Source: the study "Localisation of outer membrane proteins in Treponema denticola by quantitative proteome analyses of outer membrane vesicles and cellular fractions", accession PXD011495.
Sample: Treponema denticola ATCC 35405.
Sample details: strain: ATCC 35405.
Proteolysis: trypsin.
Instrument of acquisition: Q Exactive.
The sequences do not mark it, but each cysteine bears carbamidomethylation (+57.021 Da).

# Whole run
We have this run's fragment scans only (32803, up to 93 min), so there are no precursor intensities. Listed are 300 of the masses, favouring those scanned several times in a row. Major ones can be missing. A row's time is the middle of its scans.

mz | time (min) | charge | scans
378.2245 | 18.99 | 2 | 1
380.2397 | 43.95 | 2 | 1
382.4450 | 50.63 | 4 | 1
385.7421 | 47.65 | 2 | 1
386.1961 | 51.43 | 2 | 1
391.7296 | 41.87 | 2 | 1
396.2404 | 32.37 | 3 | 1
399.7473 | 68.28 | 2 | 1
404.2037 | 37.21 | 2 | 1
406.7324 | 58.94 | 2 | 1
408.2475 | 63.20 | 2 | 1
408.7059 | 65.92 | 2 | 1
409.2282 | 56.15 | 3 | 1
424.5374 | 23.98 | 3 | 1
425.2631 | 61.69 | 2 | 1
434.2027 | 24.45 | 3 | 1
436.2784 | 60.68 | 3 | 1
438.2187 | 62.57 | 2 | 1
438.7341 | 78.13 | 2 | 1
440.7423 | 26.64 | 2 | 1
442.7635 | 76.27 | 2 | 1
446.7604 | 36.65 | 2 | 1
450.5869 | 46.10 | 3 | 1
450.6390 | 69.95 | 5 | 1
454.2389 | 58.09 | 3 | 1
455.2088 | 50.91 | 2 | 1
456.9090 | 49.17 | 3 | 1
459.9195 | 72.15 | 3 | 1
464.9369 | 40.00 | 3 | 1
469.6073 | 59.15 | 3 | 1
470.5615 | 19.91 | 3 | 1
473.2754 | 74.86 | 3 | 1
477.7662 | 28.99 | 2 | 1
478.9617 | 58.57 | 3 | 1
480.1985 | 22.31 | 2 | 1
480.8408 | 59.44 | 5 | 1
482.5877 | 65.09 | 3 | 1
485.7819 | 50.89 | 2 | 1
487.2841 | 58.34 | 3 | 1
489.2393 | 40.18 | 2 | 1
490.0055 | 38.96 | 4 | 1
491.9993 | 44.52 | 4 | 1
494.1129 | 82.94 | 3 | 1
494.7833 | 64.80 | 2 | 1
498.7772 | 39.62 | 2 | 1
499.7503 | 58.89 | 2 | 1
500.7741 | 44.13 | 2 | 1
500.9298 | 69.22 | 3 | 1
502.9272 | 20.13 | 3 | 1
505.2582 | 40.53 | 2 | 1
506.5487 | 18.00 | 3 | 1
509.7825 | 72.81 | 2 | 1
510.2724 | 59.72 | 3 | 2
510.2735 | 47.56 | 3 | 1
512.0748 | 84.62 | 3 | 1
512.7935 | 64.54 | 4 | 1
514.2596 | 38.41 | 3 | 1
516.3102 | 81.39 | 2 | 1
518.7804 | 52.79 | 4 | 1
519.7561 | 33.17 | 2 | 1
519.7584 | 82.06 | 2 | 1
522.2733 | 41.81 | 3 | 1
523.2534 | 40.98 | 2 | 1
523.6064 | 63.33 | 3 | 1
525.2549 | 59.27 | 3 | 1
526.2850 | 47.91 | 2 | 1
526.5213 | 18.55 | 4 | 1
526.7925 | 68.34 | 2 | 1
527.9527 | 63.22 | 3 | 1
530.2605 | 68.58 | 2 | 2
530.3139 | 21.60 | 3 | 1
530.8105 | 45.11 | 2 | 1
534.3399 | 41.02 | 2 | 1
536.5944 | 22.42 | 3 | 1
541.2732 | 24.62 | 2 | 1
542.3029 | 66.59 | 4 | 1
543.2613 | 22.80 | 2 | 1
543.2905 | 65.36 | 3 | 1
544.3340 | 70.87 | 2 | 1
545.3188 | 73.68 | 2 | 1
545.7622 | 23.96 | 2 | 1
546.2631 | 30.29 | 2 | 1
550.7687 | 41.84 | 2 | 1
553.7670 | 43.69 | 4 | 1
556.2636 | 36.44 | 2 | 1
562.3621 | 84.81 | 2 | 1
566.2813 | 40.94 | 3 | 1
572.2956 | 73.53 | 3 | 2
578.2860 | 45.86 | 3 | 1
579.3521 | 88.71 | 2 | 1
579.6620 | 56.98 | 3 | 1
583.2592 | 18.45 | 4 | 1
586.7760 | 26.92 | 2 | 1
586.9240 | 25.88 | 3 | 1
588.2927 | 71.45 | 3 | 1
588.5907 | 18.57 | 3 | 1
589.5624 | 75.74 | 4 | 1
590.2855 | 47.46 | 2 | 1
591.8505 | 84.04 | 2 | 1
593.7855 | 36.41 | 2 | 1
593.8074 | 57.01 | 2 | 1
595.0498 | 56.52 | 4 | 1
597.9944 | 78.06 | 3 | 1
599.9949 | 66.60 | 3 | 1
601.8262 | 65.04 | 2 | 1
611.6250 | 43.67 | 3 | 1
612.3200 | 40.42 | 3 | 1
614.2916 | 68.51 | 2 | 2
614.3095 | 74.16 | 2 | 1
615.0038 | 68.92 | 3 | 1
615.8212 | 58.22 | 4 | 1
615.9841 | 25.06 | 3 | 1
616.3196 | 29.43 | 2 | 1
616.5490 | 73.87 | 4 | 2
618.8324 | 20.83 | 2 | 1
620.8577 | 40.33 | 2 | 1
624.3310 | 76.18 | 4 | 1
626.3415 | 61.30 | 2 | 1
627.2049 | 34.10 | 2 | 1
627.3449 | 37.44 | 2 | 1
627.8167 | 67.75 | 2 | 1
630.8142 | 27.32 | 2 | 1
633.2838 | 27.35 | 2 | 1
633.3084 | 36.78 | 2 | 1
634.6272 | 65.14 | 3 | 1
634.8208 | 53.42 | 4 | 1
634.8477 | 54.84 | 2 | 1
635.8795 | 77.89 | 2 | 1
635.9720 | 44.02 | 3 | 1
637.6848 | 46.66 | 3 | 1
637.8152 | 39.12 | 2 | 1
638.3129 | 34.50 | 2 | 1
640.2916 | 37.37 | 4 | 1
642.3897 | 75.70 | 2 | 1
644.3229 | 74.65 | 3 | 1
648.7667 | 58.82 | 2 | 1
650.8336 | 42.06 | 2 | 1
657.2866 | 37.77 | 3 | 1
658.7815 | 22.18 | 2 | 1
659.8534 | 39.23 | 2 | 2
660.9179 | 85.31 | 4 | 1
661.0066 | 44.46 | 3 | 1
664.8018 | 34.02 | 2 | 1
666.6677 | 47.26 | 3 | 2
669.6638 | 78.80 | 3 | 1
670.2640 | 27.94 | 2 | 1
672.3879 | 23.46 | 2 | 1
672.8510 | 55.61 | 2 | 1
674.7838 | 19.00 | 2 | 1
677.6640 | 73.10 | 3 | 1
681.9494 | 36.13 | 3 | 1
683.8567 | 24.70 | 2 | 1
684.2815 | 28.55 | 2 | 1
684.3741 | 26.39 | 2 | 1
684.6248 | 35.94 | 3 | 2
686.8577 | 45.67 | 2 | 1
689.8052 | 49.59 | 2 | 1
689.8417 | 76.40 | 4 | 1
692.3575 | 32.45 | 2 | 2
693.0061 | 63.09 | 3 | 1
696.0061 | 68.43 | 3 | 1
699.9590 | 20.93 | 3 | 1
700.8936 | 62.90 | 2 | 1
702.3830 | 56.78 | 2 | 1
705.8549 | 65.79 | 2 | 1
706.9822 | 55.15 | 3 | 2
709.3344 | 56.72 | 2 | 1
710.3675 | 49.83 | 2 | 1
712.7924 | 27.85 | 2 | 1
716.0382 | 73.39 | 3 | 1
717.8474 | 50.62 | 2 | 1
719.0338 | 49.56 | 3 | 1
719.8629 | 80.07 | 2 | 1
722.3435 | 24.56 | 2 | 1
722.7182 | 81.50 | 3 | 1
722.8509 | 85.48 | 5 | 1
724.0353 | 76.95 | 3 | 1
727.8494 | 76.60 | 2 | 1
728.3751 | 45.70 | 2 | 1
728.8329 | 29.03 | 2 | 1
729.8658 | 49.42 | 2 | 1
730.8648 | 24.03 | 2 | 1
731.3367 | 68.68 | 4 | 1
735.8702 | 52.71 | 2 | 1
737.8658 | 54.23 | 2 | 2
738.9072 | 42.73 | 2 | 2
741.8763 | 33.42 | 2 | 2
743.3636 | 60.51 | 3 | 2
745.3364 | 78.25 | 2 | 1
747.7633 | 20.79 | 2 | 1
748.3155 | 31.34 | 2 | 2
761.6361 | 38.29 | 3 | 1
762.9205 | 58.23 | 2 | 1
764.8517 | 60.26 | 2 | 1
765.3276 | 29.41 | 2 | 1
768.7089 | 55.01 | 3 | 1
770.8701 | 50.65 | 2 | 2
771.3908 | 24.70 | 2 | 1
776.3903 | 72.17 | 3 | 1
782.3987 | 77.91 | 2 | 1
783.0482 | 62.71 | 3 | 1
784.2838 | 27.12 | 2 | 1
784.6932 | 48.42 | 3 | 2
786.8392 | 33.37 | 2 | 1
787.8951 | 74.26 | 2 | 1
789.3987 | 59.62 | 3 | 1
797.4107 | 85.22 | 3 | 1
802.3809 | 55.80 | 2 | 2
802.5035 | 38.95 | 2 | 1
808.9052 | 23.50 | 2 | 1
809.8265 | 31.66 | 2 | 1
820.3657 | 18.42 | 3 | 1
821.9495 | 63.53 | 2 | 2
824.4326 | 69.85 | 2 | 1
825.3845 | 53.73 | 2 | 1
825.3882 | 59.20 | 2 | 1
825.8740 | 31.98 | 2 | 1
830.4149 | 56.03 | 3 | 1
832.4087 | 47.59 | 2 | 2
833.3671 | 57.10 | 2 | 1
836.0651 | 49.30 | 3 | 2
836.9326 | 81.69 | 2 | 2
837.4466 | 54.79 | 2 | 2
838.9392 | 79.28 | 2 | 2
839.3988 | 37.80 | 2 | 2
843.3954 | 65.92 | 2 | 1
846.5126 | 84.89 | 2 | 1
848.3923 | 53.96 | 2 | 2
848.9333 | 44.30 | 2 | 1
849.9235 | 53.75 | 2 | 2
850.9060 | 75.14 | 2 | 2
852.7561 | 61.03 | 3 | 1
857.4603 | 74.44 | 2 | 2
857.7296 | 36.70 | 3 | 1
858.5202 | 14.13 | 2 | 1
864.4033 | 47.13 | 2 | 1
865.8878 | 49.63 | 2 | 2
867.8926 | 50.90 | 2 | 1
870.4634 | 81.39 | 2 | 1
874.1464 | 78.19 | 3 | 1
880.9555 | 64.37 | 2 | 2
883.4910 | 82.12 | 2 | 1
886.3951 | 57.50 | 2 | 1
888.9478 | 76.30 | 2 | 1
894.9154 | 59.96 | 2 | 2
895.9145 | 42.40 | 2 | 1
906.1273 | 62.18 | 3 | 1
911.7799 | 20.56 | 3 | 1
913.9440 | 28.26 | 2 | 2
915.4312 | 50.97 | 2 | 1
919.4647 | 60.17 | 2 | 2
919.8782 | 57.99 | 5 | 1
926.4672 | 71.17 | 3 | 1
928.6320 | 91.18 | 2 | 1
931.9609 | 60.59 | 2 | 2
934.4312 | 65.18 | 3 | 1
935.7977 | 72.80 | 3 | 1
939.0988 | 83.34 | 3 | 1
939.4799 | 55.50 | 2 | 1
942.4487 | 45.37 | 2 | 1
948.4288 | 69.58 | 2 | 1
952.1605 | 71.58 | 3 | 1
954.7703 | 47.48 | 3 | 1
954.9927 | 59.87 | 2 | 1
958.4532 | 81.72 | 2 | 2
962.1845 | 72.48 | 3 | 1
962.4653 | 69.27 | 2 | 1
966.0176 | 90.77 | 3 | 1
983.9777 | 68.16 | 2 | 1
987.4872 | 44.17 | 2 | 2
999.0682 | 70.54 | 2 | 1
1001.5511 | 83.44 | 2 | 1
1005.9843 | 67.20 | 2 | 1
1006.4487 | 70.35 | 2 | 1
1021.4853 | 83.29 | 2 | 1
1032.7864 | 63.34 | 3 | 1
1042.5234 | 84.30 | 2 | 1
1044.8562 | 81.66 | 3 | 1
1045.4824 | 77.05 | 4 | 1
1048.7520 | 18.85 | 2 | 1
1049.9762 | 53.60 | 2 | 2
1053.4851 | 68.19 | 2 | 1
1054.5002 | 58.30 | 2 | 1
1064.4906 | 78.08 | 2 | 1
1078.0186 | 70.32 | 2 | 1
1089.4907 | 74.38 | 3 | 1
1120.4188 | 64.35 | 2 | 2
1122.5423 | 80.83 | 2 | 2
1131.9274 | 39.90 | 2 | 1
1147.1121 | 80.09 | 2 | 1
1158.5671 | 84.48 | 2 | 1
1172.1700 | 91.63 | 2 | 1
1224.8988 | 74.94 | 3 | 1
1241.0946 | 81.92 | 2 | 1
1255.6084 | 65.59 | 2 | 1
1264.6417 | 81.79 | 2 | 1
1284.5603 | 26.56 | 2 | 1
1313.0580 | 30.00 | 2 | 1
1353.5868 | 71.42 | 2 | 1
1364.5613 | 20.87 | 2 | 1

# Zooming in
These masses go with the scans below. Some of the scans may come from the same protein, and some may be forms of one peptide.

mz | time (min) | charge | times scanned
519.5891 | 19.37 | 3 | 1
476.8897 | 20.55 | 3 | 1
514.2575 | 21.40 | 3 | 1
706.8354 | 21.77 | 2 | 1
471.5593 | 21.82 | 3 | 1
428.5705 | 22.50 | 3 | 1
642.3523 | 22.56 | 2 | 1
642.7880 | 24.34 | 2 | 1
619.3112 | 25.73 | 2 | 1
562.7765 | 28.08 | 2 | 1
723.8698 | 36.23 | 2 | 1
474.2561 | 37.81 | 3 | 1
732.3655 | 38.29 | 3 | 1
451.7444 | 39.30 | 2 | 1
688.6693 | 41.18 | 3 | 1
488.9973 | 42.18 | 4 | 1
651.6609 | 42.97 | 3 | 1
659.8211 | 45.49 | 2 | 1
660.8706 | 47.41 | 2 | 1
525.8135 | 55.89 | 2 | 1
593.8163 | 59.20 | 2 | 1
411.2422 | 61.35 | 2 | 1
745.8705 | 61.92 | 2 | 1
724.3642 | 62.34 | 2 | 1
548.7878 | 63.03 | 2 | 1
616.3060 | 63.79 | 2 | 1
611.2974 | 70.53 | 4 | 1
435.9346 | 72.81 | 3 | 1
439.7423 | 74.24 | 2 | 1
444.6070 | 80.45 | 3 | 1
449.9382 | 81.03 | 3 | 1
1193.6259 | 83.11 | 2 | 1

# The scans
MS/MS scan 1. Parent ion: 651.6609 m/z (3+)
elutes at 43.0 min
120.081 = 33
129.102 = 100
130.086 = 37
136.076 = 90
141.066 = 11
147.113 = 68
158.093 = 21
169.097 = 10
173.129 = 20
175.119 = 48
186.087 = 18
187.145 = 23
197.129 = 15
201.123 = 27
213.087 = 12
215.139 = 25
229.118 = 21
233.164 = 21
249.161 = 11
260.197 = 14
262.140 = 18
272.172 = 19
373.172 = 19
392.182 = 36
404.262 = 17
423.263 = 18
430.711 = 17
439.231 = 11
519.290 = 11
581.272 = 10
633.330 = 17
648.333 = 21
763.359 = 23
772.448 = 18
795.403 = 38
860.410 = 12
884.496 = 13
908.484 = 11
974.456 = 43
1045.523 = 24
Interpreted peaks: y1 +R = 175.12, y3 +TK = 404.26, y4 +D = 519.29, y5 +E = 648.33, y6 +D = 763.36, y7 +P = 860.41, y7(2+) = 430.71, y9 +GG = 974.46, b2 +TL = 215.14, b4 +SH = 439.23, b7 +LEN = 795.40, b8 +L = 908.48, y1-17 = 158.09, b2-18 = 197.13, a2 = 187.15, int(AGG) = 186.09
Candidates:
1. TLSHLENLAGGPDEDTKR	99%
From: Histidine--tRNA ligase (hisS, P60920)

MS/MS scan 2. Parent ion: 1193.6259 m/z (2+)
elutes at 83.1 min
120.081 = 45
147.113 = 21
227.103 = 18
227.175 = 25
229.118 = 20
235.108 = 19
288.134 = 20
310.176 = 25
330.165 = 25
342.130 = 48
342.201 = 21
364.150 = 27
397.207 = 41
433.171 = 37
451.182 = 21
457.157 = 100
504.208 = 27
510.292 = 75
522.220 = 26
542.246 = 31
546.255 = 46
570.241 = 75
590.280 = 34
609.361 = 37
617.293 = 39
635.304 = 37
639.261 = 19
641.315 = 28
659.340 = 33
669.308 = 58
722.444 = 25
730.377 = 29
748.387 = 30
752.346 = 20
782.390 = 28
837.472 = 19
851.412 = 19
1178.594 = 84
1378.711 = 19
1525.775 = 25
Interpreted peaks: y1 +K = 147.11, y2 +Y = 310.18, y3 +S = 397.21, y4 +L = 510.29, y5 +V = 609.36, y6 +L = 722.44, y7 +D = 837.47, y10 +PED = 1178.59, y12 +SL = 1378.71, y13 +F = 1525.78, b5 = 522.22, b6 +L = 635.30, b7 +L = 748.39, b3-18 = 288.13, b5-18 = 504.21, b6-18 = 617.29, b7-18 = 730.38, int(PE) = 227.10, int(LL) = 227.18, int(DL) = 229.12, int(SF) = 235.11, int(TDL) = 330.17, int(PED) = 342.13, int(DLL) = 342.20, int(FTD) = 364.15, int(SFTD) = 451.18, int(PEDD) = 457.16, int(PEDDL) = 570.24, int(PEDDLV) = 669.31, F immonium = 120.08
Candidates:
1. ASFTDLLIFSLPEDDLVLSYK	99%
From: Histidine--tRNA ligase (hisS, P60920)

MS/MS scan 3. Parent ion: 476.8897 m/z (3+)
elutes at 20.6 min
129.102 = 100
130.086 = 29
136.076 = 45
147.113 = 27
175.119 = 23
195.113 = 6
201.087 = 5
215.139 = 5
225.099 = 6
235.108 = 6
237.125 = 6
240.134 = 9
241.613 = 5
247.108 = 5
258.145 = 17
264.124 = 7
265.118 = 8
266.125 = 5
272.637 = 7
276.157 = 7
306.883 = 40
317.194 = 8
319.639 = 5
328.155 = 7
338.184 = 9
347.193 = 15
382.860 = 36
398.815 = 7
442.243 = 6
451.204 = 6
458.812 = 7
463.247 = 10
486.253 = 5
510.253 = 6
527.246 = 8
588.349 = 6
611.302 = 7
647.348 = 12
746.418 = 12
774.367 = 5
Interpreted peaks: y1 +K = 147.11, y2 +E = 276.16, y3 +A = 347.19, y4 +Y = 510.25, y5 +T = 611.30, y6 +Y = 774.37, b4 = 527.25, b4(2+) = 264.12, b5(2+) +Q = 328.16, y1-18 = 129.10, y1-17 = 130.09, y2-18 = 258.15, b5-17(2+) = 319.64, b7-18(2+) = 451.20, Y immonium = 136.08
Candidates:
1. KM(ox)NHQYTYAEK	99%
From: Histidine--tRNA ligase (hisS, P60920)

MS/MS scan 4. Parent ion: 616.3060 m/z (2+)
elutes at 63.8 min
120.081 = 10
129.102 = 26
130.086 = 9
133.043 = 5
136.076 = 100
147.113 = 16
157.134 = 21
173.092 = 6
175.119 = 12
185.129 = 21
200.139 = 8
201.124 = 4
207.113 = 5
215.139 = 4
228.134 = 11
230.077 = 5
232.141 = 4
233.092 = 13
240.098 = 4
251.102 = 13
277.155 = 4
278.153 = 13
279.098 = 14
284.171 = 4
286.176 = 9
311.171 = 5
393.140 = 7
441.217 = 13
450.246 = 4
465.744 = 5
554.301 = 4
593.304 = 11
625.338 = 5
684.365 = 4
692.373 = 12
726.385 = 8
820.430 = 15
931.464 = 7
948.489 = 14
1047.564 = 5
Interpreted peaks: y1 +K = 147.11, y2 +M = 278.15, y3 +Y = 441.22, y4 +L = 554.30, y5 +A = 625.34, y6 +T = 726.39, b2 +YD = 279.10, b3 +N = 393.14, y1-18 = 129.10, y1-17 = 130.09, a2 = 251.10, int(AL-28) = 157.13, int(TA) = 173.09, int(AL) = 185.13, int(NL-28) = 200.14, int(LT) = 215.14, int(NL) = 228.13, int(DN) = 230.08, int(LY) = 277.16, int(LTA) = 286.18, Y immonium = 136.08
Candidates:
1. YDNLTALYMK	99%
From: Histidine--tRNA ligase (hisS, P60920)

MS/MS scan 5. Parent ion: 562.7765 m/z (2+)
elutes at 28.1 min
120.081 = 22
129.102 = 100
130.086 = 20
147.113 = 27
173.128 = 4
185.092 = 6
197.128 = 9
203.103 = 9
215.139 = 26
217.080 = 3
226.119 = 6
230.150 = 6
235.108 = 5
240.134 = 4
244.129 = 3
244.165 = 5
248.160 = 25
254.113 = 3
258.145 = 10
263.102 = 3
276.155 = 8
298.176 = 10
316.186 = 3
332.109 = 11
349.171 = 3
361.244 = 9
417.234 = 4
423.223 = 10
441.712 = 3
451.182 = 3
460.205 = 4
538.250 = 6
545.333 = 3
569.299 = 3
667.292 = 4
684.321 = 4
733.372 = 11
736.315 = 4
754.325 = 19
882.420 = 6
Interpreted peaks: y1 +K = 147.11, y2 +E = 276.16, y3 +F = 423.22, y4 +D = 538.25, y5 +E = 667.29, y6 +S = 754.33, y7 +K = 882.42, y7(2+) = 441.71, y1-18 = 129.10, y1-17 = 130.09, y2-18 = 258.15, y6-18 = 736.32, b5-18 = 569.30, b6-18 = 684.32, a2 = 215.14, int(SE) = 217.08, int(DF-28) = 235.11, int(DF) = 263.10, int(SED) = 332.11, int(KSED) = 460.21, F immonium = 120.08
Candidates:
1. ELKSEDFEK	99%
From: Histidine--tRNA ligase (hisS, P60920)

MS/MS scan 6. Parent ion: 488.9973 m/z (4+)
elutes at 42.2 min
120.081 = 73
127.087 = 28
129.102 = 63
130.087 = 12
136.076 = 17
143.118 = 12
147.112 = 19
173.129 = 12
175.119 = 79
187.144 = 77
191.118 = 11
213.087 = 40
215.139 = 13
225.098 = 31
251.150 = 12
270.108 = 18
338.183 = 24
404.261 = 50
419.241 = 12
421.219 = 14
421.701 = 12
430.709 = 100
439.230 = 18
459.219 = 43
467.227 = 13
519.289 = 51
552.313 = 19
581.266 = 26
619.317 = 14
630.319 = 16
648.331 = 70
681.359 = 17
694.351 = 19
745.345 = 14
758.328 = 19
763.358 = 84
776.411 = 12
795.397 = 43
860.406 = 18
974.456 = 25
The same neutral mass as scan 1, at another charge. Shared peaks include scan 1's y1, y3, y4, y5, y6, y7, y7(2+) and y9.
Interpreted peaks: y1 +R = 175.12, y3 +TK = 404.26, y4 +D = 519.29, y5 +E = 648.33, y6 +D = 763.36, y7 +P = 860.41, y7(2+) = 430.71, y8(2+) +G = 459.22, y9 +G = 974.46, b2 +TL = 215.14, b4 +SH = 439.23, b5 +L = 552.31, b6 +E = 681.36, b7 +N = 795.40, y5-18 = 630.32, y6-18 = 745.35, y7-18(2+) = 421.70, b4-18 = 421.22, a2 = 187.14, int(PD) = 213.09, int(SH) = 225.10, int(HL) = 251.15, int(GPD) = 270.11, int(LSH) = 338.18, int(SHLE) = 467.23
Candidates:
1. TLSHLENLAGGPDEDTKR	99%
From: Histidine--tRNA ligase (hisS, P60920)

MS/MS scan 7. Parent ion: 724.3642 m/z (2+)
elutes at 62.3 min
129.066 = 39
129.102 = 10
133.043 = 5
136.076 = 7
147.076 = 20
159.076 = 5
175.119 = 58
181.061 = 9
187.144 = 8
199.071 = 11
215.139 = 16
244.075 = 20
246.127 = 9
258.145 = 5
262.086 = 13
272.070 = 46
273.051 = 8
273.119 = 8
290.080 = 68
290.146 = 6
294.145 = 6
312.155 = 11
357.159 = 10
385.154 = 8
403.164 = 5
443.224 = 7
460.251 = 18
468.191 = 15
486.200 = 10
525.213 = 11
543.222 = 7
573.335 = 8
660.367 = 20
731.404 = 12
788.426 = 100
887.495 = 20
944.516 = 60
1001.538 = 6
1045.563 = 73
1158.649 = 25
Interpreted peaks: y1 +R = 175.12, y2 +D = 290.15, y4 +GL = 460.25, y5 +I = 573.34, y6 +S = 660.37, y7 +A = 731.40, y8 +G = 788.43, y9 +V = 887.50, y10 +G = 944.52, y11 +T = 1045.56, y12 +I = 1158.65, b2 +EC = 290.08, b3 +I = 403.16, y2-17 = 273.12, y4-17 = 443.22, b2-18 = 272.07, b3-18 = 385.15, b4-18 = 486.20, b5-18 = 543.22, a2 = 262.09, int(GA) = 129.07, int(TG) = 159.08, int(IT-28) = 187.14, int(IT) = 215.14, int(TGV) = 258.15, C(cam) immonium = 133.04
Candidates:
1. ECITGVGASIGLDR	99%
From: Histidine--tRNA ligase (hisS, P60920)

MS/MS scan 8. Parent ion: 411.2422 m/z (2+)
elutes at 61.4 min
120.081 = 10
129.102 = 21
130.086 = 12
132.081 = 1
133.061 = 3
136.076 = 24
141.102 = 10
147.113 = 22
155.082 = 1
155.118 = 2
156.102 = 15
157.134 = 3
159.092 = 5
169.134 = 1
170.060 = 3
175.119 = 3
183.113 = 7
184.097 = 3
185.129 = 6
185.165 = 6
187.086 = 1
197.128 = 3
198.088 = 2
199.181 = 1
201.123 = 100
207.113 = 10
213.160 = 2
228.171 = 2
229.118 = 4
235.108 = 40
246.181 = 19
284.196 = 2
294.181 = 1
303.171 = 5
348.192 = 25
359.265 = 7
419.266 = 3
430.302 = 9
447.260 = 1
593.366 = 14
Interpreted peaks: y1 +K = 147.11, y2 +V = 246.18, y3 +L = 359.27, y4 +A = 430.30, y5 +Y = 593.37, b2 +DI = 229.12, y1-18 = 129.10, y1-17 = 130.09, y2-18 = 228.17, a2 = 201.12, int(AL-28) = 157.13, int(AL) = 185.13, int(LV-28) = 185.17, int(YA-28) = 207.11, int(LV) = 213.16, int(YA) = 235.11, int(ALV) = 284.20, int(IYA) = 348.19, int(YALV) = 447.26, Y immonium = 136.08
Candidates:
1. DIYALVK	99%
From: Histidine--tRNA ligase (hisS, P60920)

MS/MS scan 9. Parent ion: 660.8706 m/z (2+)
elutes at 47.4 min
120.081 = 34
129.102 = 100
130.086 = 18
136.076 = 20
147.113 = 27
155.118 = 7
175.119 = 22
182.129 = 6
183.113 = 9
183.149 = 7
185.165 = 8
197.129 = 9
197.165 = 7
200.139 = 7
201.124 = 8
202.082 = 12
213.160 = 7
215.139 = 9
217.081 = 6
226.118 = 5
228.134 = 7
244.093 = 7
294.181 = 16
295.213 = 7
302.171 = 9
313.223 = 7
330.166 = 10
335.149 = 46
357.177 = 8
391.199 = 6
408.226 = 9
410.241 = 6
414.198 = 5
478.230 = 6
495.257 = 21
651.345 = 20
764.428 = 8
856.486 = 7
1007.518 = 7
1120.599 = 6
Interpreted peaks: y1 +K = 147.11, y2 +F = 294.18, y3 +N = 408.23, y4 +S = 495.26, y6 +GV = 651.35, y7 +L = 764.43, y9 +NE = 1007.52, y10 +L = 1120.60, b2 +KA = 200.14, b3 +L = 313.22, y1-18 = 129.10, y1-17 = 130.09, y3-17 = 391.20, y4-17 = 478.23, b2-18 = 182.13, b2-17 = 183.11, b3-18 = 295.21, b4-17 = 410.24, int(SN) = 202.08, int(LN) = 228.13, int(NE) = 244.09, int(LNE) = 357.18, int(NELG) = 414.20, F immonium = 120.08
Candidates:
1. KALNELGVSNFK via the M+1 peak	99%
From: Histidine--tRNA ligase (hisS, P60920)

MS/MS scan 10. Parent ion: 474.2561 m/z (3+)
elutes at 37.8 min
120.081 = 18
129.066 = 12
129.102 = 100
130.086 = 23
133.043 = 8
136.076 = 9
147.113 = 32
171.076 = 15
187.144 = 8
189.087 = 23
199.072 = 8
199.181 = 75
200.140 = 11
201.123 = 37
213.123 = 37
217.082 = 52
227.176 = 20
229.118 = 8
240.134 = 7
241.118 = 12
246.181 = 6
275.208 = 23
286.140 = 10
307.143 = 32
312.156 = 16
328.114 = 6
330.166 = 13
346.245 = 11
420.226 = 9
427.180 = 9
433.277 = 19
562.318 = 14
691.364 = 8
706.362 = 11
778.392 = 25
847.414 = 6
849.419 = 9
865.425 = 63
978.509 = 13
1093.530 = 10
Interpreted peaks: y1 +K = 147.11, y2 +K = 275.21, y3 +A = 346.25, y4 +S = 433.28, y5 +E = 562.32, y6 +E = 691.36, y7 +S = 778.39, y8 +S = 865.43, y9 +I = 978.51, y10 +D = 1093.53, b2 +LL = 227.18, y1-18 = 129.10, y1-17 = 130.09, y8-18 = 847.41, a2 = 199.18, int(TD-28) = 189.09, int(TD-18) = 199.07, int(AK) = 200.14, int(IS) = 201.12, int(TD) = 217.08, int(DI) = 229.12, int(LTD-18) = 312.16, int(LTD) = 330.17
Candidates:
1. LLTDISSEESAKK	99%
From: Histidine--tRNA ligase (hisS, P60920)

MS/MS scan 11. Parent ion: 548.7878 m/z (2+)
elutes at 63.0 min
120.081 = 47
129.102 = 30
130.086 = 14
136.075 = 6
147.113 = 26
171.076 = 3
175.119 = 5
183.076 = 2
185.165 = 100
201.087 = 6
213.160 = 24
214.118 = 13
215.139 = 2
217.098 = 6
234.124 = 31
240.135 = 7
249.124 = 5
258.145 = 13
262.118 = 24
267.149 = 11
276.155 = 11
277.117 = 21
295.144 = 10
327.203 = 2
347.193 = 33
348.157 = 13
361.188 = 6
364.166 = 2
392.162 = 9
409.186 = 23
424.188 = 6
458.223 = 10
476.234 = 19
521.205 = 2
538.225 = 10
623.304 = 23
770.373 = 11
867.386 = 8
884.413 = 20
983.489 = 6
Interpreted peaks: y1 +K = 147.11, y2 +E = 276.16, y3 +A = 347.19, y4 +E = 476.23, y5 +F = 623.30, y6 +F = 770.37, y7 +N = 884.41, y8 +V = 983.49, b2 +IV = 213.16, b3 +N = 327.20, y1-18 = 129.10, y1-17 = 130.09, y2-18 = 258.15, y4-18 = 458.22, y7-17 = 867.39, a2 = 185.17, int(EA-18) = 183.08, int(EA) = 201.09, int(VN) = 214.12, int(NF-28) = 234.12, int(FE-28) = 249.12, int(NF) = 262.12, int(FF-28) = 267.15, int(FE) = 277.12, int(FF) = 295.14, int(FEA) = 348.16, int(VNF) = 361.19, int(NFF) = 409.19, int(FFE) = 424.19, F immonium = 120.08
Candidates:
1. IVNFFEAEK	99%
From: Histidine--tRNA ligase (hisS, P60920)

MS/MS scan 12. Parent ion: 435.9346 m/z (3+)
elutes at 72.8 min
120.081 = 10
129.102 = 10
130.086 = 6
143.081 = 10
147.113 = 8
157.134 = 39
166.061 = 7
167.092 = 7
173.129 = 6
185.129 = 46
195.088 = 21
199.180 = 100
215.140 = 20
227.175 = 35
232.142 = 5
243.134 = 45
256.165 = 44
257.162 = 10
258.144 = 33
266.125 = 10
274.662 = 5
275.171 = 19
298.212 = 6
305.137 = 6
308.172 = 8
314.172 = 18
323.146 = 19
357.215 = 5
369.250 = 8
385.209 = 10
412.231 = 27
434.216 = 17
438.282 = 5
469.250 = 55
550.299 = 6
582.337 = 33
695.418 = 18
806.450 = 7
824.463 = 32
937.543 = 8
Interpreted peaks: y1 +K = 147.11, y2 +Q = 275.17, y3 +H = 412.23, y4 +G = 469.25, y5 +L = 582.34, y6 +L = 695.42, y7 +E = 824.46, y8 +L = 937.54, b2 +LL = 227.18, b3 +A = 298.21, b4 +A = 369.25, y1-18 = 129.10, y1-17 = 130.09, y2-18 = 257.16, y2-17 = 258.14, y7-18 = 806.45, a2 = 199.18, int(AA) = 143.08, int(LA-28) = 157.13, int(GH-28) = 167.09, int(LA) = 185.13, int(GH) = 195.09, int(LE-28) = 215.14, int(LE) = 243.13, int(LAA) = 256.17, int(HQ) = 266.13, int(LGH) = 308.17, int(ALE) = 314.17, int(GHQ) = 323.15, int(AALE) = 385.21
Candidates:
1. LLAALELLGHQK	99%
From: Histidine--tRNA ligase (hisS, P60920)

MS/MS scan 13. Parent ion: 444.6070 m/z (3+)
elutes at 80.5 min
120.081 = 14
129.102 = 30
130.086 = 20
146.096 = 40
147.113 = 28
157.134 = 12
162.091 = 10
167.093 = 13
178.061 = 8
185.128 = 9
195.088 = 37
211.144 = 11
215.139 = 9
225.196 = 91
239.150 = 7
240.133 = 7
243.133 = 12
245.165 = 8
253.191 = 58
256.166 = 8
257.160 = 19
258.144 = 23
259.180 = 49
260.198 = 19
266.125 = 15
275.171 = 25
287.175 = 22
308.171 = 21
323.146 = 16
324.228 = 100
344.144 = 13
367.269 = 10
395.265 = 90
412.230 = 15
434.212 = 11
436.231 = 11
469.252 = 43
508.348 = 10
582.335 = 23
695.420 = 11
Against scan 12, this peptide measures about 26.02 Da heavier. Recurring here: scan 12's y1, y2, y3, y4, y5 and y6. Moved by the same mass: that scan's b2 to 253.19, b3 to 324.23, b4 to 395.27.
Interpreted peaks: y1 +K = 147.11, y2 +Q = 275.17, y3 +H = 412.23, y4 +G = 469.25, y5 +L = 582.34, y6 +L = 695.42, b2 +(+26)-LL = 253.19, b3 +A = 324.23, b4 +A = 395.27, b5 +L = 508.35, y1-18 = 129.10, y1-17 = 130.09, y2-18 = 257.16, y2-17 = 258.14, a2 = 225.20, a4 = 367.27, int(LA-28) = 157.13, int(GH-28) = 167.09, int(LA) = 185.13, int(GH) = 195.09, int(LE-28) = 215.14, int(LE) = 243.13, int(LAA) = 256.17, int(HQ) = 266.13, int(LGH) = 308.17, int(GHQ) = 323.15, int(LGHQ) = 436.23
Candidates:
1. (+26)-LLAALELLGHQK	90%
From: Histidine--tRNA ligase (hisS, P60920)

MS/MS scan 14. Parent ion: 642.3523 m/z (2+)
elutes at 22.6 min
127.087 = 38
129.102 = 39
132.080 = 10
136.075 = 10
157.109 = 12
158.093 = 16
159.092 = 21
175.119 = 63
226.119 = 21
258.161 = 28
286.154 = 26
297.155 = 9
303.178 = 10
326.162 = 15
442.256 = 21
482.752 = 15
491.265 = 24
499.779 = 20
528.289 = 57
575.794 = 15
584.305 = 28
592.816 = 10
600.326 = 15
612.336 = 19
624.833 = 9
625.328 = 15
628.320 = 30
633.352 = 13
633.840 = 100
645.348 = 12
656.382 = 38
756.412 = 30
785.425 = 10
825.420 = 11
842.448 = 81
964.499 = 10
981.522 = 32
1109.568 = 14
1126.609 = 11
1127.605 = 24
Interpreted peaks: y1 +R = 175.12, y3 +AG = 303.18, y5 +PQ = 528.29, y6 +K = 656.38, y7 +E = 785.43, y8 +G = 842.45, y9(2+) +R = 499.78, y10(2+) +W = 592.82, b2 +VW = 286.15, b3 +R = 442.26, b5 +GE = 628.32, b6 +K = 756.41, b8 +PQ = 981.52, b8(2+) = 491.27, b10 +AG = 1109.57, y1-18 = 157.11, y1-17 = 158.09, y8-17 = 825.42, y10-17(2+) = 584.31, b8-17 = 964.50, b8-17(2+) = 482.75, a2 = 258.16, a5 = 600.33, prec-18(2+) = 633.35, prec-17(2+) = 633.84, int(PQ) = 226.12, int(PQA) = 297.16, W immonium = 159.09
Candidates:
1. VWRGEKPQAGR	99%
From: Histidine--tRNA ligase (hisS, P60920)

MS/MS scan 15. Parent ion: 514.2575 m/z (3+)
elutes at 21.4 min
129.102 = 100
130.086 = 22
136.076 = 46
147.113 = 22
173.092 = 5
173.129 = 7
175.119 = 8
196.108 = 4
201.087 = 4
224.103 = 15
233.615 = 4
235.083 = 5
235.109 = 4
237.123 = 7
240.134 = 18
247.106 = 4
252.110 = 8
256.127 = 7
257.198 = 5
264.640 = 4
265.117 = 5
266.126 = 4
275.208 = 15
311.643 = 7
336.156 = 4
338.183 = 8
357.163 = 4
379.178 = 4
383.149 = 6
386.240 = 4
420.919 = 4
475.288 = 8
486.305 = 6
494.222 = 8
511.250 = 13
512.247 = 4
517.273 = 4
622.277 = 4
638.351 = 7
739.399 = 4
Interpreted peaks: y1 +K = 147.11, y2 +K = 275.21, y4 +AE = 475.29, y5 +Y = 638.35, y6 +T = 739.40, b4 = 511.25, b4(2+) = 256.13, y1-18 = 129.10, y1-17 = 130.09, y2-18 = 257.20, y3-18 = 386.24, b3-17 = 357.16, b4-17 = 494.22, b5-17 = 622.28, b5-17(2+) = 311.64, int(AE-28) = 173.09, int(AE) = 201.09, int(YA) = 235.11, int(YT-28) = 237.12, int(YT-18) = 247.11, int(NH) = 252.11, int(YT) = 265.12, int(HQ) = 266.13, int(TYA) = 336.16, int(MNH) = 383.15, Y immonium = 136.08
Candidates:
1. KMNHQYTYAEKK	99%
From: Histidine--tRNA ligase (hisS, P60920)

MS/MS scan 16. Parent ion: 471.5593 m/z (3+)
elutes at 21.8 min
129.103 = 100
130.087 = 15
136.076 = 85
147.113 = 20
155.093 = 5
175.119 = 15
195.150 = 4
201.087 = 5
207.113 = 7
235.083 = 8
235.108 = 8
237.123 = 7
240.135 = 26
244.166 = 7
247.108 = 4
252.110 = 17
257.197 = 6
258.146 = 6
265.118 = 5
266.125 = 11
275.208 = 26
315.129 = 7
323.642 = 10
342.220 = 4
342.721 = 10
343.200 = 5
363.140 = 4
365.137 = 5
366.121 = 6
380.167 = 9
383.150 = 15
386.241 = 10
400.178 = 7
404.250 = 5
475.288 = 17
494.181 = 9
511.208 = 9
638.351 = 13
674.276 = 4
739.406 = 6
Relative to scan 15, the neutral mass is about 128.09 Da lighter. Recurring here: that scan's y1, y2, y4, y5 and y6. Shifted by that mass: scan 15's b4 to 383.15 (b3 here).
Interpreted peaks: y1 +K = 147.11, y2 +K = 275.21, y3 +E = 404.25, y4 +A = 475.29, y5 +Y = 638.35, y6 +T = 739.41, b3 +MNH = 383.15, b4 +Q = 511.21, b5 +Y = 674.28, y1-18 = 129.10, y1-17 = 130.09, y2-18 = 257.20, y3-18 = 386.24, b3-18 = 365.14, b3-17 = 366.12, b4-17 = 494.18, int(AE) = 201.09, int(YA-28) = 207.11, int(YA) = 235.11, int(YT-28) = 237.12, int(EK-18) = 240.14, int(YT-18) = 247.11, int(NH) = 252.11, int(EK) = 258.15, int(YT) = 265.12, int(HQ) = 266.13, int(NHQ) = 380.17, Y immonium = 136.08
Candidates:
1. MNHQYTYAEKK	99%
From: Histidine--tRNA ligase (hisS, P60920)

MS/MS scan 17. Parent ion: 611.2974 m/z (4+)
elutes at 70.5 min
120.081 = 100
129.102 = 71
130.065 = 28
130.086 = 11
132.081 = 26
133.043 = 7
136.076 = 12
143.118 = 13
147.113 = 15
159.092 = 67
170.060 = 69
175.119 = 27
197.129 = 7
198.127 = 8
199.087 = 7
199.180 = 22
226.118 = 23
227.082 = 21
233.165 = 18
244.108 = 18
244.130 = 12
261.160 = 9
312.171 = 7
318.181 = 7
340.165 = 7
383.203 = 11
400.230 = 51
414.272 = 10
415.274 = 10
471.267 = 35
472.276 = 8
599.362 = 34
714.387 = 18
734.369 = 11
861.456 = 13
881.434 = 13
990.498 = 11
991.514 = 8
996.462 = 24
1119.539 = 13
Interpreted peaks: y1 +R = 175.12, y3 +PQ = 400.23, y4 +A = 471.27, y5 +K = 599.36, y6 +D = 714.39, y7 +F = 861.46, y8 +E = 990.50, y9 +E = 1119.54, b2 +WG = 244.11, y3-17 = 383.20, int(PQ) = 226.12, int(LF-28) = 233.17, int(DK) = 244.13, int(LF) = 261.16, int(GLF) = 318.18, F immonium = 120.08, C(cam) immonium = 133.04, W immonium = 159.09
Candidates:
1. WGLFLDKDSCVEEFDKAPQR via the M+2 peak	90%
From: Histidine--tRNA ligase (hisS, P60920)

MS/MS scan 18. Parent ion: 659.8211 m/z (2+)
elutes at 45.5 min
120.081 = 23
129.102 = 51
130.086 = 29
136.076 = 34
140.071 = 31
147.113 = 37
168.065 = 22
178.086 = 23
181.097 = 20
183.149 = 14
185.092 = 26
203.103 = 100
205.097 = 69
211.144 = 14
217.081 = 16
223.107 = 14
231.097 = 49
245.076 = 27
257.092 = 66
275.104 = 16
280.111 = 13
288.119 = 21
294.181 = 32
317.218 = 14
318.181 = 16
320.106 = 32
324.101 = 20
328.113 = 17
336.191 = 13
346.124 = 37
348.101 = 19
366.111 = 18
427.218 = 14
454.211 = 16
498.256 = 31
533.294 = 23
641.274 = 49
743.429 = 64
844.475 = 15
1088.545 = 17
Interpreted peaks: y1 +K = 147.11, y3 +AV = 317.22, y5 +SE = 533.29, y7 +PL = 743.43, y8 +T = 844.48, y10 +DE = 1088.55, b2 +TE = 231.10, b3 +D = 346.12, y1-18 = 129.10, y1-17 = 130.09, b3-18 = 328.11, a2 = 203.10, int(SEA) = 288.12, int(PLSE) = 427.22, int(PLSEA) = 498.26
Candidates:
1. TEDETPLSEAVK	99%
From: Histidine--tRNA ligase (hisS, P60920)

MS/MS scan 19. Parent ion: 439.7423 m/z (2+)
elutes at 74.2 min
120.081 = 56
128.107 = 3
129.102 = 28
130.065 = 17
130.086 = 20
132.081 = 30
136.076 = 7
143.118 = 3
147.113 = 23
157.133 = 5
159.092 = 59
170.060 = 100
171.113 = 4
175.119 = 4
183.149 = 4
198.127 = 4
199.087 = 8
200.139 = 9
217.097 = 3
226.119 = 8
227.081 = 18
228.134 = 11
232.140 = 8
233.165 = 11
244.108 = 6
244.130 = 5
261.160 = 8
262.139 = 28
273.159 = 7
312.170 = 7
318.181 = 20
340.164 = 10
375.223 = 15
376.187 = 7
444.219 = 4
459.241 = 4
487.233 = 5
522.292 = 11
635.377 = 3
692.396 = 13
Interpreted peaks: y1 +K = 147.11, y2 +D = 262.14, y3 +L = 375.22, y4 +F = 522.29, y5 +L = 635.38, y6 +G = 692.40, b2 +WG = 244.11, y1-18 = 129.10, y1-17 = 130.09, y2-18 = 244.13, int(GL-28) = 143.12, int(GL) = 171.11, int(LF-28) = 233.17, int(LF) = 261.16, int(GLF) = 318.18, int(FLD) = 376.19, F immonium = 120.08, W immonium = 159.09
Candidates:
1. WGLFLDK	99%
From: Histidine--tRNA ligase (hisS, P60920)

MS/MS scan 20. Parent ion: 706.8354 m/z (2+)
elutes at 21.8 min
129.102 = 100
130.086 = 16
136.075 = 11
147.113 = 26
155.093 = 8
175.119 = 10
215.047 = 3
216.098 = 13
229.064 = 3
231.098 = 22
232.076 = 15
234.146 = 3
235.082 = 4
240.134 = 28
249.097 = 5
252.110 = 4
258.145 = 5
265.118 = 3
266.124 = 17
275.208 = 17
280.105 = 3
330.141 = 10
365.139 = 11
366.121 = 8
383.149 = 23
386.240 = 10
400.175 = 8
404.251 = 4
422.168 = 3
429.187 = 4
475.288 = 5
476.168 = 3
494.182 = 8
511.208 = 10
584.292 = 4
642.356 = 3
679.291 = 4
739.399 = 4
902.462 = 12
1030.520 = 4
The same neutral mass as scan 16, in a different charge state and at about the same time. Recurring here: that scan's b3, b4, y1, y2, y3, y4 and y6.
Interpreted peaks: y1 +K = 147.11, y2 +K = 275.21, y3 +E = 404.25, y4 +A = 475.29, y6 +TY = 739.40, y7 +Y = 902.46, y8 +Q = 1030.52, y9(2+) +H = 584.29, b3 +MNH = 383.15, b4 +Q = 511.21, y1-18 = 129.10, y1-17 = 130.09, y3-18 = 386.24, b2-17 = 229.06, b3-18 = 365.14, b3-17 = 366.12, b4-17 = 494.18, int(HQY) = 429.19, Y immonium = 136.08
Candidates:
1. MNHQYTYAEKK	99%
From: Histidine--tRNA ligase (hisS, P60920)

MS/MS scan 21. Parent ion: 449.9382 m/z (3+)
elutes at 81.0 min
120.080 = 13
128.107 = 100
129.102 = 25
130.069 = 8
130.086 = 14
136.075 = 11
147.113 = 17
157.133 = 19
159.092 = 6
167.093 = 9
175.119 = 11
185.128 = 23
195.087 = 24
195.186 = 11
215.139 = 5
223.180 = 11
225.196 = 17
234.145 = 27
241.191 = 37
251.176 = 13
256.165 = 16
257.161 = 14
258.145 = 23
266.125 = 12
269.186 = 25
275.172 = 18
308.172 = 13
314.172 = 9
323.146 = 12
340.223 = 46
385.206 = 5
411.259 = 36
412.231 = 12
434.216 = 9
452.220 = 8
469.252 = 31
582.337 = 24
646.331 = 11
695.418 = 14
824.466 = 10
Relative to scan 12, the neutral mass is about 42.01 Da heavier. The peaks in common include scan 12's y1, y2, y3, y4, y5, y6 and y7. Shifted by that mass: scan 12's b2 to 269.19, b3 to 340.22, b4 to 411.26.
Interpreted peaks: y1 +K = 147.11, y2 +Q = 275.17, y3 +H = 412.23, y4 +G = 469.25, y5 +L = 582.34, y6 +L = 695.42, y7 +E = 824.47, b2 +(ac)-LL = 269.19, b3 +A = 340.22, b4 +A = 411.26, y1-18 = 129.10, y1-17 = 130.09, y2-18 = 257.16, y2-17 = 258.15, y4-17 = 452.22, b2-18 = 251.18, a1 = 128.11, a2 = 241.19, int(LA-28) = 157.13, int(GH-28) = 167.09, int(LA) = 185.13, int(GH) = 195.09, int(LAA) = 256.17, int(HQ) = 266.13, int(LGH) = 308.17, int(ALE) = 314.17, int(GHQ) = 323.15, int(AALE) = 385.21
Candidates:
1. (ac)-LLAALELLGHQK	90%
From: Histidine--tRNA ligase (hisS, P60920)

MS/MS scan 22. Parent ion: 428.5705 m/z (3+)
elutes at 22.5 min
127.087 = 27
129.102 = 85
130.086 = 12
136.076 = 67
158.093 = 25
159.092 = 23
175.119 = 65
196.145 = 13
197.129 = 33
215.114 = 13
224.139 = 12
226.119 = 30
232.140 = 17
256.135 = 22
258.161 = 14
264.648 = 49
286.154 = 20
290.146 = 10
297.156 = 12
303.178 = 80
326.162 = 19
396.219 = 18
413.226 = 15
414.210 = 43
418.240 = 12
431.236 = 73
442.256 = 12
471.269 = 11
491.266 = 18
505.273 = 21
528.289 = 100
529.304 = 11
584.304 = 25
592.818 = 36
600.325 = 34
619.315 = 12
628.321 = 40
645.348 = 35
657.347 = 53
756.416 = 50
Same neutral mass as scan 14, at another charge and at about the same time. The peaks in common include that scan's b3, b5, b6, b8(2+), y1, y3, y5 and y10(2+).
Interpreted peaks: y1 +R = 175.12, y2 +G = 232.14, y3 +A = 303.18, y4 +Q = 431.24, y5 +P = 528.29, y5(2+) = 264.65, y10(2+) = 592.82, b2 +VW = 286.15, b3 +R = 442.26, b5 +GE = 628.32, b6 +K = 756.42, b8(2+) +PQ = 491.27, y1-17 = 158.09, y2-17 = 215.11, y4-18 = 413.23, y4-17 = 414.21, y5-17(2+) = 256.14, y10-17(2+) = 584.30, a2 = 258.16, a5 = 600.33, int(PQ) = 226.12, int(PQA) = 297.16, int(RGEK) = 471.27, W immonium = 159.09
Candidates:
1. VWRGEKPQAGR	99%
From: Histidine--tRNA ligase (hisS, P60920)

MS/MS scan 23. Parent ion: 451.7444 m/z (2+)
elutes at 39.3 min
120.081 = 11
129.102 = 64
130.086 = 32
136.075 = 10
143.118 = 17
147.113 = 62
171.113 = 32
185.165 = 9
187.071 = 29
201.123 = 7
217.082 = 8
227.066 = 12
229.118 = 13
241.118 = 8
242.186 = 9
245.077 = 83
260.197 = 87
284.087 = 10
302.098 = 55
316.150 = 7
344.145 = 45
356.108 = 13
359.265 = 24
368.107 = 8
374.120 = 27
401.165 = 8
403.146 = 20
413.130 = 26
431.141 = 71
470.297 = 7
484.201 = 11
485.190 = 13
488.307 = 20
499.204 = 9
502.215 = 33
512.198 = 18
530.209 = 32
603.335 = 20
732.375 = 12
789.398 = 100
Interpreted peaks: y1 +K = 147.11, y2 +L = 260.20, y3 +V = 359.27, y4 +E = 488.31, y5 +D = 603.34, y6 +E = 732.38, y7 +G = 789.40, b2 +IG = 171.11, y1-18 = 129.10, y1-17 = 130.09, y2-18 = 242.19, y4-18 = 470.30, a2 = 143.12, int(GED-18) = 284.09, int(GED) = 302.10, int(DEV) = 344.15, int(EDE-18) = 356.11, int(EDE) = 374.12, int(GEDE) = 431.14
Candidates:
1. IGEDEVLK	99%
From: Histidine--tRNA ligase (hisS, P60920)

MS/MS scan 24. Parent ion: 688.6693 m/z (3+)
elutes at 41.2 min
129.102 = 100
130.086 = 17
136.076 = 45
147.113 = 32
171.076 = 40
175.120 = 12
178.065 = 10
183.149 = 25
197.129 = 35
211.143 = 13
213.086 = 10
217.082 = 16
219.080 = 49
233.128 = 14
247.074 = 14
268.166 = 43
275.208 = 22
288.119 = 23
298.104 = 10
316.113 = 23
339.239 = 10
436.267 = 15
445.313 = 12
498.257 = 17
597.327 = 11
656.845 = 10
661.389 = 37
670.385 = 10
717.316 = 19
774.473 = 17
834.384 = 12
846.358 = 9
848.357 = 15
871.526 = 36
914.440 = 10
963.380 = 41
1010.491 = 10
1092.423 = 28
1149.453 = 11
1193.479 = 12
Interpreted peaks: y1 +K = 147.11, y2 +K = 275.21, y4 +AV = 445.31, y6 +SE = 661.39, y7 +L = 774.47, y8 +P = 871.53, y8(2+) = 436.27, b2 +DM = 247.07, b7 = 848.36, b8 +D = 963.38, b9 +E = 1092.42, b10 +T = 1193.48, y1-18 = 129.10, y1-17 = 130.09, a2 = 219.08, int(SEA) = 288.12, int(PLSEA) = 498.26, int(PLSEAV) = 597.33
Candidates:
1. DMTNRTEDETPLSEAVKK	99%
From: Histidine--tRNA ligase (hisS, P60920)

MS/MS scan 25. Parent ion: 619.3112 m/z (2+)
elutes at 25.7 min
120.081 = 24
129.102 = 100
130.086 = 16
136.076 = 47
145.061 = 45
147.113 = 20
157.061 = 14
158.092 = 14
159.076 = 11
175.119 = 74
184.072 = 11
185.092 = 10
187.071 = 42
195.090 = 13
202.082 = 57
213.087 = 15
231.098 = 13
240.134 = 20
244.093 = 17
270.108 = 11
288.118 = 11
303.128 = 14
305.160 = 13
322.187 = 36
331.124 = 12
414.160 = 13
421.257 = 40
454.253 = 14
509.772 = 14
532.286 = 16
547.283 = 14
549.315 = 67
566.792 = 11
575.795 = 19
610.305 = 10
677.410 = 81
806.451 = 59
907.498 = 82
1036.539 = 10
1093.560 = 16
Interpreted peaks: y1 +R = 175.12, y2 +F = 322.19, y3 +V = 421.26, y4 +Q = 549.32, y5 +K = 677.41, y6 +E = 806.45, y7 +T = 907.50, y7(2+) = 454.25, y8 +E = 1036.54, y9 +G = 1093.56, y9(2+) = 547.28, y10(2+) +G = 575.80, b2 +SG = 145.06, b3 +G = 202.08, b4 +E = 331.12, y1-17 = 158.09, y2-17 = 305.16, y4-17 = 532.29, y8-18(2+) = 509.77, y10-18(2+) = 566.79, b3-18 = 184.07, b5-18 = 414.16, a4 = 303.13, prec-18(2+) = 610.31, int(GE-28) = 159.08, int(GE) = 187.07, int(ET-18) = 213.09, int(ET) = 231.10, int(GGE) = 244.09, int(GET-18) = 270.11, int(GET) = 288.12, F immonium = 120.08
Candidates:
1. SGGETEKQVFR	99%
From: Histidine--tRNA ligase (hisS, P60920)

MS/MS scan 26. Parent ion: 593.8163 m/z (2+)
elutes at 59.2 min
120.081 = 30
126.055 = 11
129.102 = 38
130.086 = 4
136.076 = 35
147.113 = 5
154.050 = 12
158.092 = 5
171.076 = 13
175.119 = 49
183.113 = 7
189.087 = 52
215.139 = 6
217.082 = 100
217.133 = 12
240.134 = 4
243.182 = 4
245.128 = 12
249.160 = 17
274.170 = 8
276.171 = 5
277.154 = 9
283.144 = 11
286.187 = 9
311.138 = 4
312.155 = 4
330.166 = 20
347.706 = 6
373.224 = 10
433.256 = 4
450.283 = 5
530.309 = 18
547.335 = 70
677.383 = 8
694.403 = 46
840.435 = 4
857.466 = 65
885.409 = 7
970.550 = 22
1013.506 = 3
Interpreted peaks: y1 +R = 175.12, y3 +FK = 450.28, y4 +P = 547.34, y4(2+) = 274.17, y5 +F = 694.40, y5(2+) = 347.71, y6 +Y = 857.47, y7 +I = 970.55, b2 +SE = 217.08, b3 +I = 330.17, y1-17 = 158.09, y2-17 = 286.19, y3-17 = 433.26, y4-17 = 530.31, y5-17 = 677.38, y6-17 = 840.44, b3-18 = 312.16, a2 = 189.09, int(FP-28) = 217.13, int(FP) = 245.13, int(IY-28) = 249.16, int(FK) = 276.17, int(IY) = 277.15, int(YF-28) = 283.14, int(YF) = 311.14, int(PFK) = 373.22, F immonium = 120.08, Y immonium = 136.08
Candidates:
1. SEIYFPFKR	99%
From: Histidine--tRNA ligase (hisS, P60920)

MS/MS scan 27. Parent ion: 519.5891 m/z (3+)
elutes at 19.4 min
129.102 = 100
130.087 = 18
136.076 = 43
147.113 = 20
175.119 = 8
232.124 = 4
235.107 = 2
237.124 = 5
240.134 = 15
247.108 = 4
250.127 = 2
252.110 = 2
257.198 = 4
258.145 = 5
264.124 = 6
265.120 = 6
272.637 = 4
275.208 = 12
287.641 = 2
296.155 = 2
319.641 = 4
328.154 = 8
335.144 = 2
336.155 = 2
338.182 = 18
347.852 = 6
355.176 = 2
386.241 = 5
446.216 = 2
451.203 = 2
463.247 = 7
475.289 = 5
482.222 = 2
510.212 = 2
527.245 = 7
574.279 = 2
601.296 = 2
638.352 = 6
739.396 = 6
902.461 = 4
Relative to scan 15, this peptide measures about 15.99 Da heavier. Recurring here: that scan's y1, y2, y4, y5 and y6. Moved by the same mass, divided by the ion's charge: that scan's b4 to 527.25, b4(2+) to 264.12.
Interpreted peaks: y1 +K = 147.11, y2 +K = 275.21, y4 +AE = 475.29, y5 +Y = 638.35, y6 +T = 739.40, y7 +Y = 902.46, b4 = 527.25, b4(2+) = 264.12, b5(2+) +Q = 328.15, y1-18 = 129.10, y1-17 = 130.09, y2-18 = 257.20, y3-18 = 386.24, b4-17 = 510.21, b5-17(2+) = 319.64, b7-18(2+) = 451.20, int(YA) = 235.11, int(YT-28) = 237.12, int(EK-18) = 240.13, int(YT-18) = 247.11, int(NH) = 252.11, int(EK) = 258.15, int(YT) = 265.12, int(TYA) = 336.16, Y immonium = 136.08
Candidates:
1. KM(ox)NHQYTYAEKK	99%
From: Histidine--tRNA ligase (hisS, P60920)

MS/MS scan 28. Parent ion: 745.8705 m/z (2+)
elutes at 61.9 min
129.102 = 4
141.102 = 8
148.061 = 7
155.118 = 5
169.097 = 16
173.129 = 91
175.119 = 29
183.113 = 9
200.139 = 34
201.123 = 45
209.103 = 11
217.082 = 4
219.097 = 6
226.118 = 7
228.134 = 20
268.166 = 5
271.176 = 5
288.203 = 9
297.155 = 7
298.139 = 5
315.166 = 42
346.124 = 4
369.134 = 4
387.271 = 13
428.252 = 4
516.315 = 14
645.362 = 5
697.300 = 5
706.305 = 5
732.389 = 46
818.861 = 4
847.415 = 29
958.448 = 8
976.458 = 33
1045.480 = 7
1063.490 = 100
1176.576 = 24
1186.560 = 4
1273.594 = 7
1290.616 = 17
Interpreted peaks: y1 +R = 175.12, y2 +L = 288.20, y3 +V = 387.27, y4 +E = 516.32, y5 +E = 645.36, y6 +S = 732.39, y7 +D = 847.42, y8 +E = 976.46, y9 +S = 1063.49, y10 +L = 1176.58, y11 +N = 1290.62, b2 +SL = 201.12, b3 +N = 315.17, b4 +L = 428.25, y2-17 = 271.18, y8-18 = 958.45, y9-18 = 1045.48, y11-17 = 1273.59, b2-18 = 183.11, b3-18 = 297.16, b3-17 = 298.14, a2 = 173.13, int(LN-28) = 200.14, int(SE) = 217.08, int(LN) = 228.13, int(SEE) = 346.12
Candidates:
1. SLNLSEDSEEVLR	99%
From: Histidine--tRNA ligase (hisS, P60920)

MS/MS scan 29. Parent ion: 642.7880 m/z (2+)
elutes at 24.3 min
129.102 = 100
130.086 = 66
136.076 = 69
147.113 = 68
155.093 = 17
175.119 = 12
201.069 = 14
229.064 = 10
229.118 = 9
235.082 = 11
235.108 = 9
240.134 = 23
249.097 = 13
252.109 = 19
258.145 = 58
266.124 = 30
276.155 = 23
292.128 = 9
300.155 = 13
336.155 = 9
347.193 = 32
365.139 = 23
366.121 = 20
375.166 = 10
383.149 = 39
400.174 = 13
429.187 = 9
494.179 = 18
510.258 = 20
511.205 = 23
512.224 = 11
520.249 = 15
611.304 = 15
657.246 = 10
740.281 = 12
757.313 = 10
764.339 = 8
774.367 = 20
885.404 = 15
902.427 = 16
Compared with scan 16, the neutral mass is about 128.09 Da lighter. The peaks in common include scan 16's b3, b4 and y1. Moved by the same mass: that scan's y3 to 276.16 (y2 here), y4 to 347.19 (y3 here), y5 to 510.26 (y4 here), y6 to 611.30 (y5 here).
Interpreted peaks: y1 +K = 147.11, y2 +E = 276.16, y3 +A = 347.19, y4 +Y = 510.26, y5 +T = 611.30, y6 +Y = 774.37, y7 +Q = 902.43, y8(2+) +H = 520.25, b3 +MNH = 383.15, b4 +Q = 511.21, y1-18 = 129.10, y1-17 = 130.09, y2-18 = 258.15, y7-17 = 885.40, b2-17 = 229.06, b3-18 = 365.14, b3-17 = 366.12, b4-17 = 494.18, b5-17 = 657.25, b6-18 = 757.31, int(YA) = 235.11, int(NH) = 252.11, int(HQ) = 266.12, int(QY) = 292.13, int(TYA) = 336.16, int(HQY) = 429.19, Y immonium = 136.08
Candidates:
1. MNHQYTYAEK	99%
From: Histidine--tRNA ligase (hisS, P60920)

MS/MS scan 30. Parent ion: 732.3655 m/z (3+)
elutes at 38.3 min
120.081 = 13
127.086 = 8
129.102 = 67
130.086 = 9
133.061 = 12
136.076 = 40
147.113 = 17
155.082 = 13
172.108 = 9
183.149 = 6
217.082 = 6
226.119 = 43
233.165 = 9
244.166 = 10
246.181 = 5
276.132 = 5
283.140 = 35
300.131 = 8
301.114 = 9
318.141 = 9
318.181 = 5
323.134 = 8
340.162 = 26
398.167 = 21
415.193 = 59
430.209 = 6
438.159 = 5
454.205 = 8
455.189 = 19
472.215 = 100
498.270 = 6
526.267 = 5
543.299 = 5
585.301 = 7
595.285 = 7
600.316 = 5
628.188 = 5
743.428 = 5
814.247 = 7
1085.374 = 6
Interpreted peaks: y1 +K = 147.11, y2 +V = 246.18, y7 = 743.43, y1-18 = 129.10, y1-17 = 130.09
Candidates:
1. LKDM(ox)TNRTEDETPLSEAVK via the M+2 peak	60%
From: Histidine--tRNA ligase (hisS, P60920), if the peptide is right

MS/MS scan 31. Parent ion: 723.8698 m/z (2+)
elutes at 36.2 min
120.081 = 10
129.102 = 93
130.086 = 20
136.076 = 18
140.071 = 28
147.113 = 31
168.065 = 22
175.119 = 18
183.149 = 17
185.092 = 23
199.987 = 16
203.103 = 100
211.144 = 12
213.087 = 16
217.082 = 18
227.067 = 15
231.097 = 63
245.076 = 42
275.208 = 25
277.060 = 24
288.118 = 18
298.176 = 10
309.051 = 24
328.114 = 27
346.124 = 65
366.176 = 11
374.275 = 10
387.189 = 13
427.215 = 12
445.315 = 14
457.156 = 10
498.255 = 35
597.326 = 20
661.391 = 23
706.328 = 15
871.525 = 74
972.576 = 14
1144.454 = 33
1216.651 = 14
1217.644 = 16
Compared with scan 18, this peptide measures about 128.10 Da heavier. Shared peaks include scan 18's b2, b3 and y1. Moved by the same mass: scan 18's y3 to 445.32 (y4 here), y5 to 661.39 (y6 here), y7 to 871.53 (y8 here), y8 to 972.58 (y9 here), y10 to 1216.65 (y11 here).
Interpreted peaks: y1 +K = 147.11, y2 +K = 275.21, y3 +V = 374.28, y4 +A = 445.32, y6 +SE = 661.39, y8 +PL = 871.53, y9 +T = 972.58, y11 +DE = 1216.65, b2 +TE = 231.10, b3 +D = 346.12, y1-18 = 129.10, y1-17 = 130.09, b2-18 = 213.09, b3-18 = 328.11, b4-18 = 457.16, a2 = 203.10, int(PL-28) = 183.15, int(PL) = 211.14, int(SE) = 217.08, int(ED-18) = 227.07, int(ED) = 245.08, int(SEA) = 288.12, int(PLS) = 298.18, int(SEAV) = 387.19, int(PLSEA) = 498.26, int(PLSEAV) = 597.33, y11+i = 1217.64
Candidates:
1. TEDETPLSEAVKK	99%
From: Histidine--tRNA ligase (hisS, P60920)

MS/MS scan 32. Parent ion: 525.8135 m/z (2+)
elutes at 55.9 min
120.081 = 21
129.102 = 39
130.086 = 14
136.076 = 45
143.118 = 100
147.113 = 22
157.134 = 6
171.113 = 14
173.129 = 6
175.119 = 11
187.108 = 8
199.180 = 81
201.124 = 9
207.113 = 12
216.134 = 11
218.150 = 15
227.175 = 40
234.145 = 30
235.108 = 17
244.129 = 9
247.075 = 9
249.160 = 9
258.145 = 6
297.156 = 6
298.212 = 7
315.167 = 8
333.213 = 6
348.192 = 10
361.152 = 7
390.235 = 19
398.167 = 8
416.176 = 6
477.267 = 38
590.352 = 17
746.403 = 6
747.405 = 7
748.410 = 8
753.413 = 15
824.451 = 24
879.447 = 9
Interpreted peaks: y1 +K = 147.11, y2 +S = 234.15, y3 +V = 333.21, y4 +G = 390.24, y5 +S = 477.27, y6 +I = 590.35, y7 +Y = 753.41, y8 +A = 824.45, b2 +IL = 227.18, b3 +A = 298.21, y1-18 = 129.10, y1-17 = 130.09, y2-18 = 216.13, a2 = 199.18, int(IS-28) = 173.13, int(VS) = 187.11, int(IS) = 201.12, int(AY-28) = 207.11, int(AY) = 235.11, int(SGV) = 244.13, int(ISG) = 258.15, int(LAY) = 348.19, Y immonium = 136.08
Candidates:
1. ILAYISGVSK	99%
From: Histidine--tRNA ligase (hisS, P60920)

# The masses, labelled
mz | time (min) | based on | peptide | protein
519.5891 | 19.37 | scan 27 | KM(ox)NHQYTYAEKK | hisS
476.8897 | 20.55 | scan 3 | KM(ox)NHQYTYAEK | hisS
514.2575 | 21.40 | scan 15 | KMNHQYTYAEKK | hisS
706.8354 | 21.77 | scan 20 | MNHQYTYAEKK | hisS
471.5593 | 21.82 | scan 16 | MNHQYTYAEKK | hisS
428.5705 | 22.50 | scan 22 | VWRGEKPQAGR | hisS
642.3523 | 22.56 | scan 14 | VWRGEKPQAGR | hisS
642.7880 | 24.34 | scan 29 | MNHQYTYAEK | hisS
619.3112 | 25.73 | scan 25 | SGGETEKQVFR | hisS
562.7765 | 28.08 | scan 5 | ELKSEDFEK | hisS
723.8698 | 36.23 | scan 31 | TEDETPLSEAVKK | hisS
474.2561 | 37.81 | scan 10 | LLTDISSEESAKK | hisS
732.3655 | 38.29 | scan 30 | LKDM(ox)TNRTEDETPLSEAVK via the M+2 peak (uncertain) | hisS, if the peptide is right
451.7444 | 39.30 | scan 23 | IGEDEVLK | hisS
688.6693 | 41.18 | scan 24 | DMTNRTEDETPLSEAVKK | hisS
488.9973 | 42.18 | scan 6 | TLSHLENLAGGPDEDTKR | hisS
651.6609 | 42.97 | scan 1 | TLSHLENLAGGPDEDTKR | hisS
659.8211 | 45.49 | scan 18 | TEDETPLSEAVK | hisS
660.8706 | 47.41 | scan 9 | KALNELGVSNFK via the M+1 peak | hisS
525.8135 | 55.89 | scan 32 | ILAYISGVSK | hisS
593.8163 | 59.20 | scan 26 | SEIYFPFKR | hisS
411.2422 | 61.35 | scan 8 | DIYALVK | hisS
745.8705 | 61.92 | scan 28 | SLNLSEDSEEVLR | hisS
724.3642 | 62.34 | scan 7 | ECITGVGASIGLDR | hisS
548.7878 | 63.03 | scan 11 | IVNFFEAEK | hisS
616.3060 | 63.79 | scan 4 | YDNLTALYMK | hisS
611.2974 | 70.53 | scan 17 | WGLFLDKDSCVEEFDKAPQR via the M+2 peak | hisS
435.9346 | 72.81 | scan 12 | LLAALELLGHQK | hisS
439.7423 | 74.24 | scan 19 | WGLFLDK | hisS
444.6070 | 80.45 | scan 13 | (+26)-LLAALELLGHQK | hisS
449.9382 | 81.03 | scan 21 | (ac)-LLAALELLGHQK | hisS
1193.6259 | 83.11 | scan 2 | ASFTDLLIFSLPEDDLVLSYK | hisS

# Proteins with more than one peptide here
- Scans 1, 2, 3, 4, 5, 6, 7, 8, 9, 10, 11, 12, 13, 14, 15, 16, 17, 18, 19, 20, 21, 22, 23, 24, 25, 26, 27, 28, 29, 31 and 32: 25 peptides of Histidine--tRNA ligase (hisS, P60920). These scans cover residues 58-68, 96-104, 110-120, 149-160, 175-187, 195-252, 255-261, 306-341, 344-373, 384-395, 399-418 and 425-442 of its 448 residues. Scan 30 may belong here too.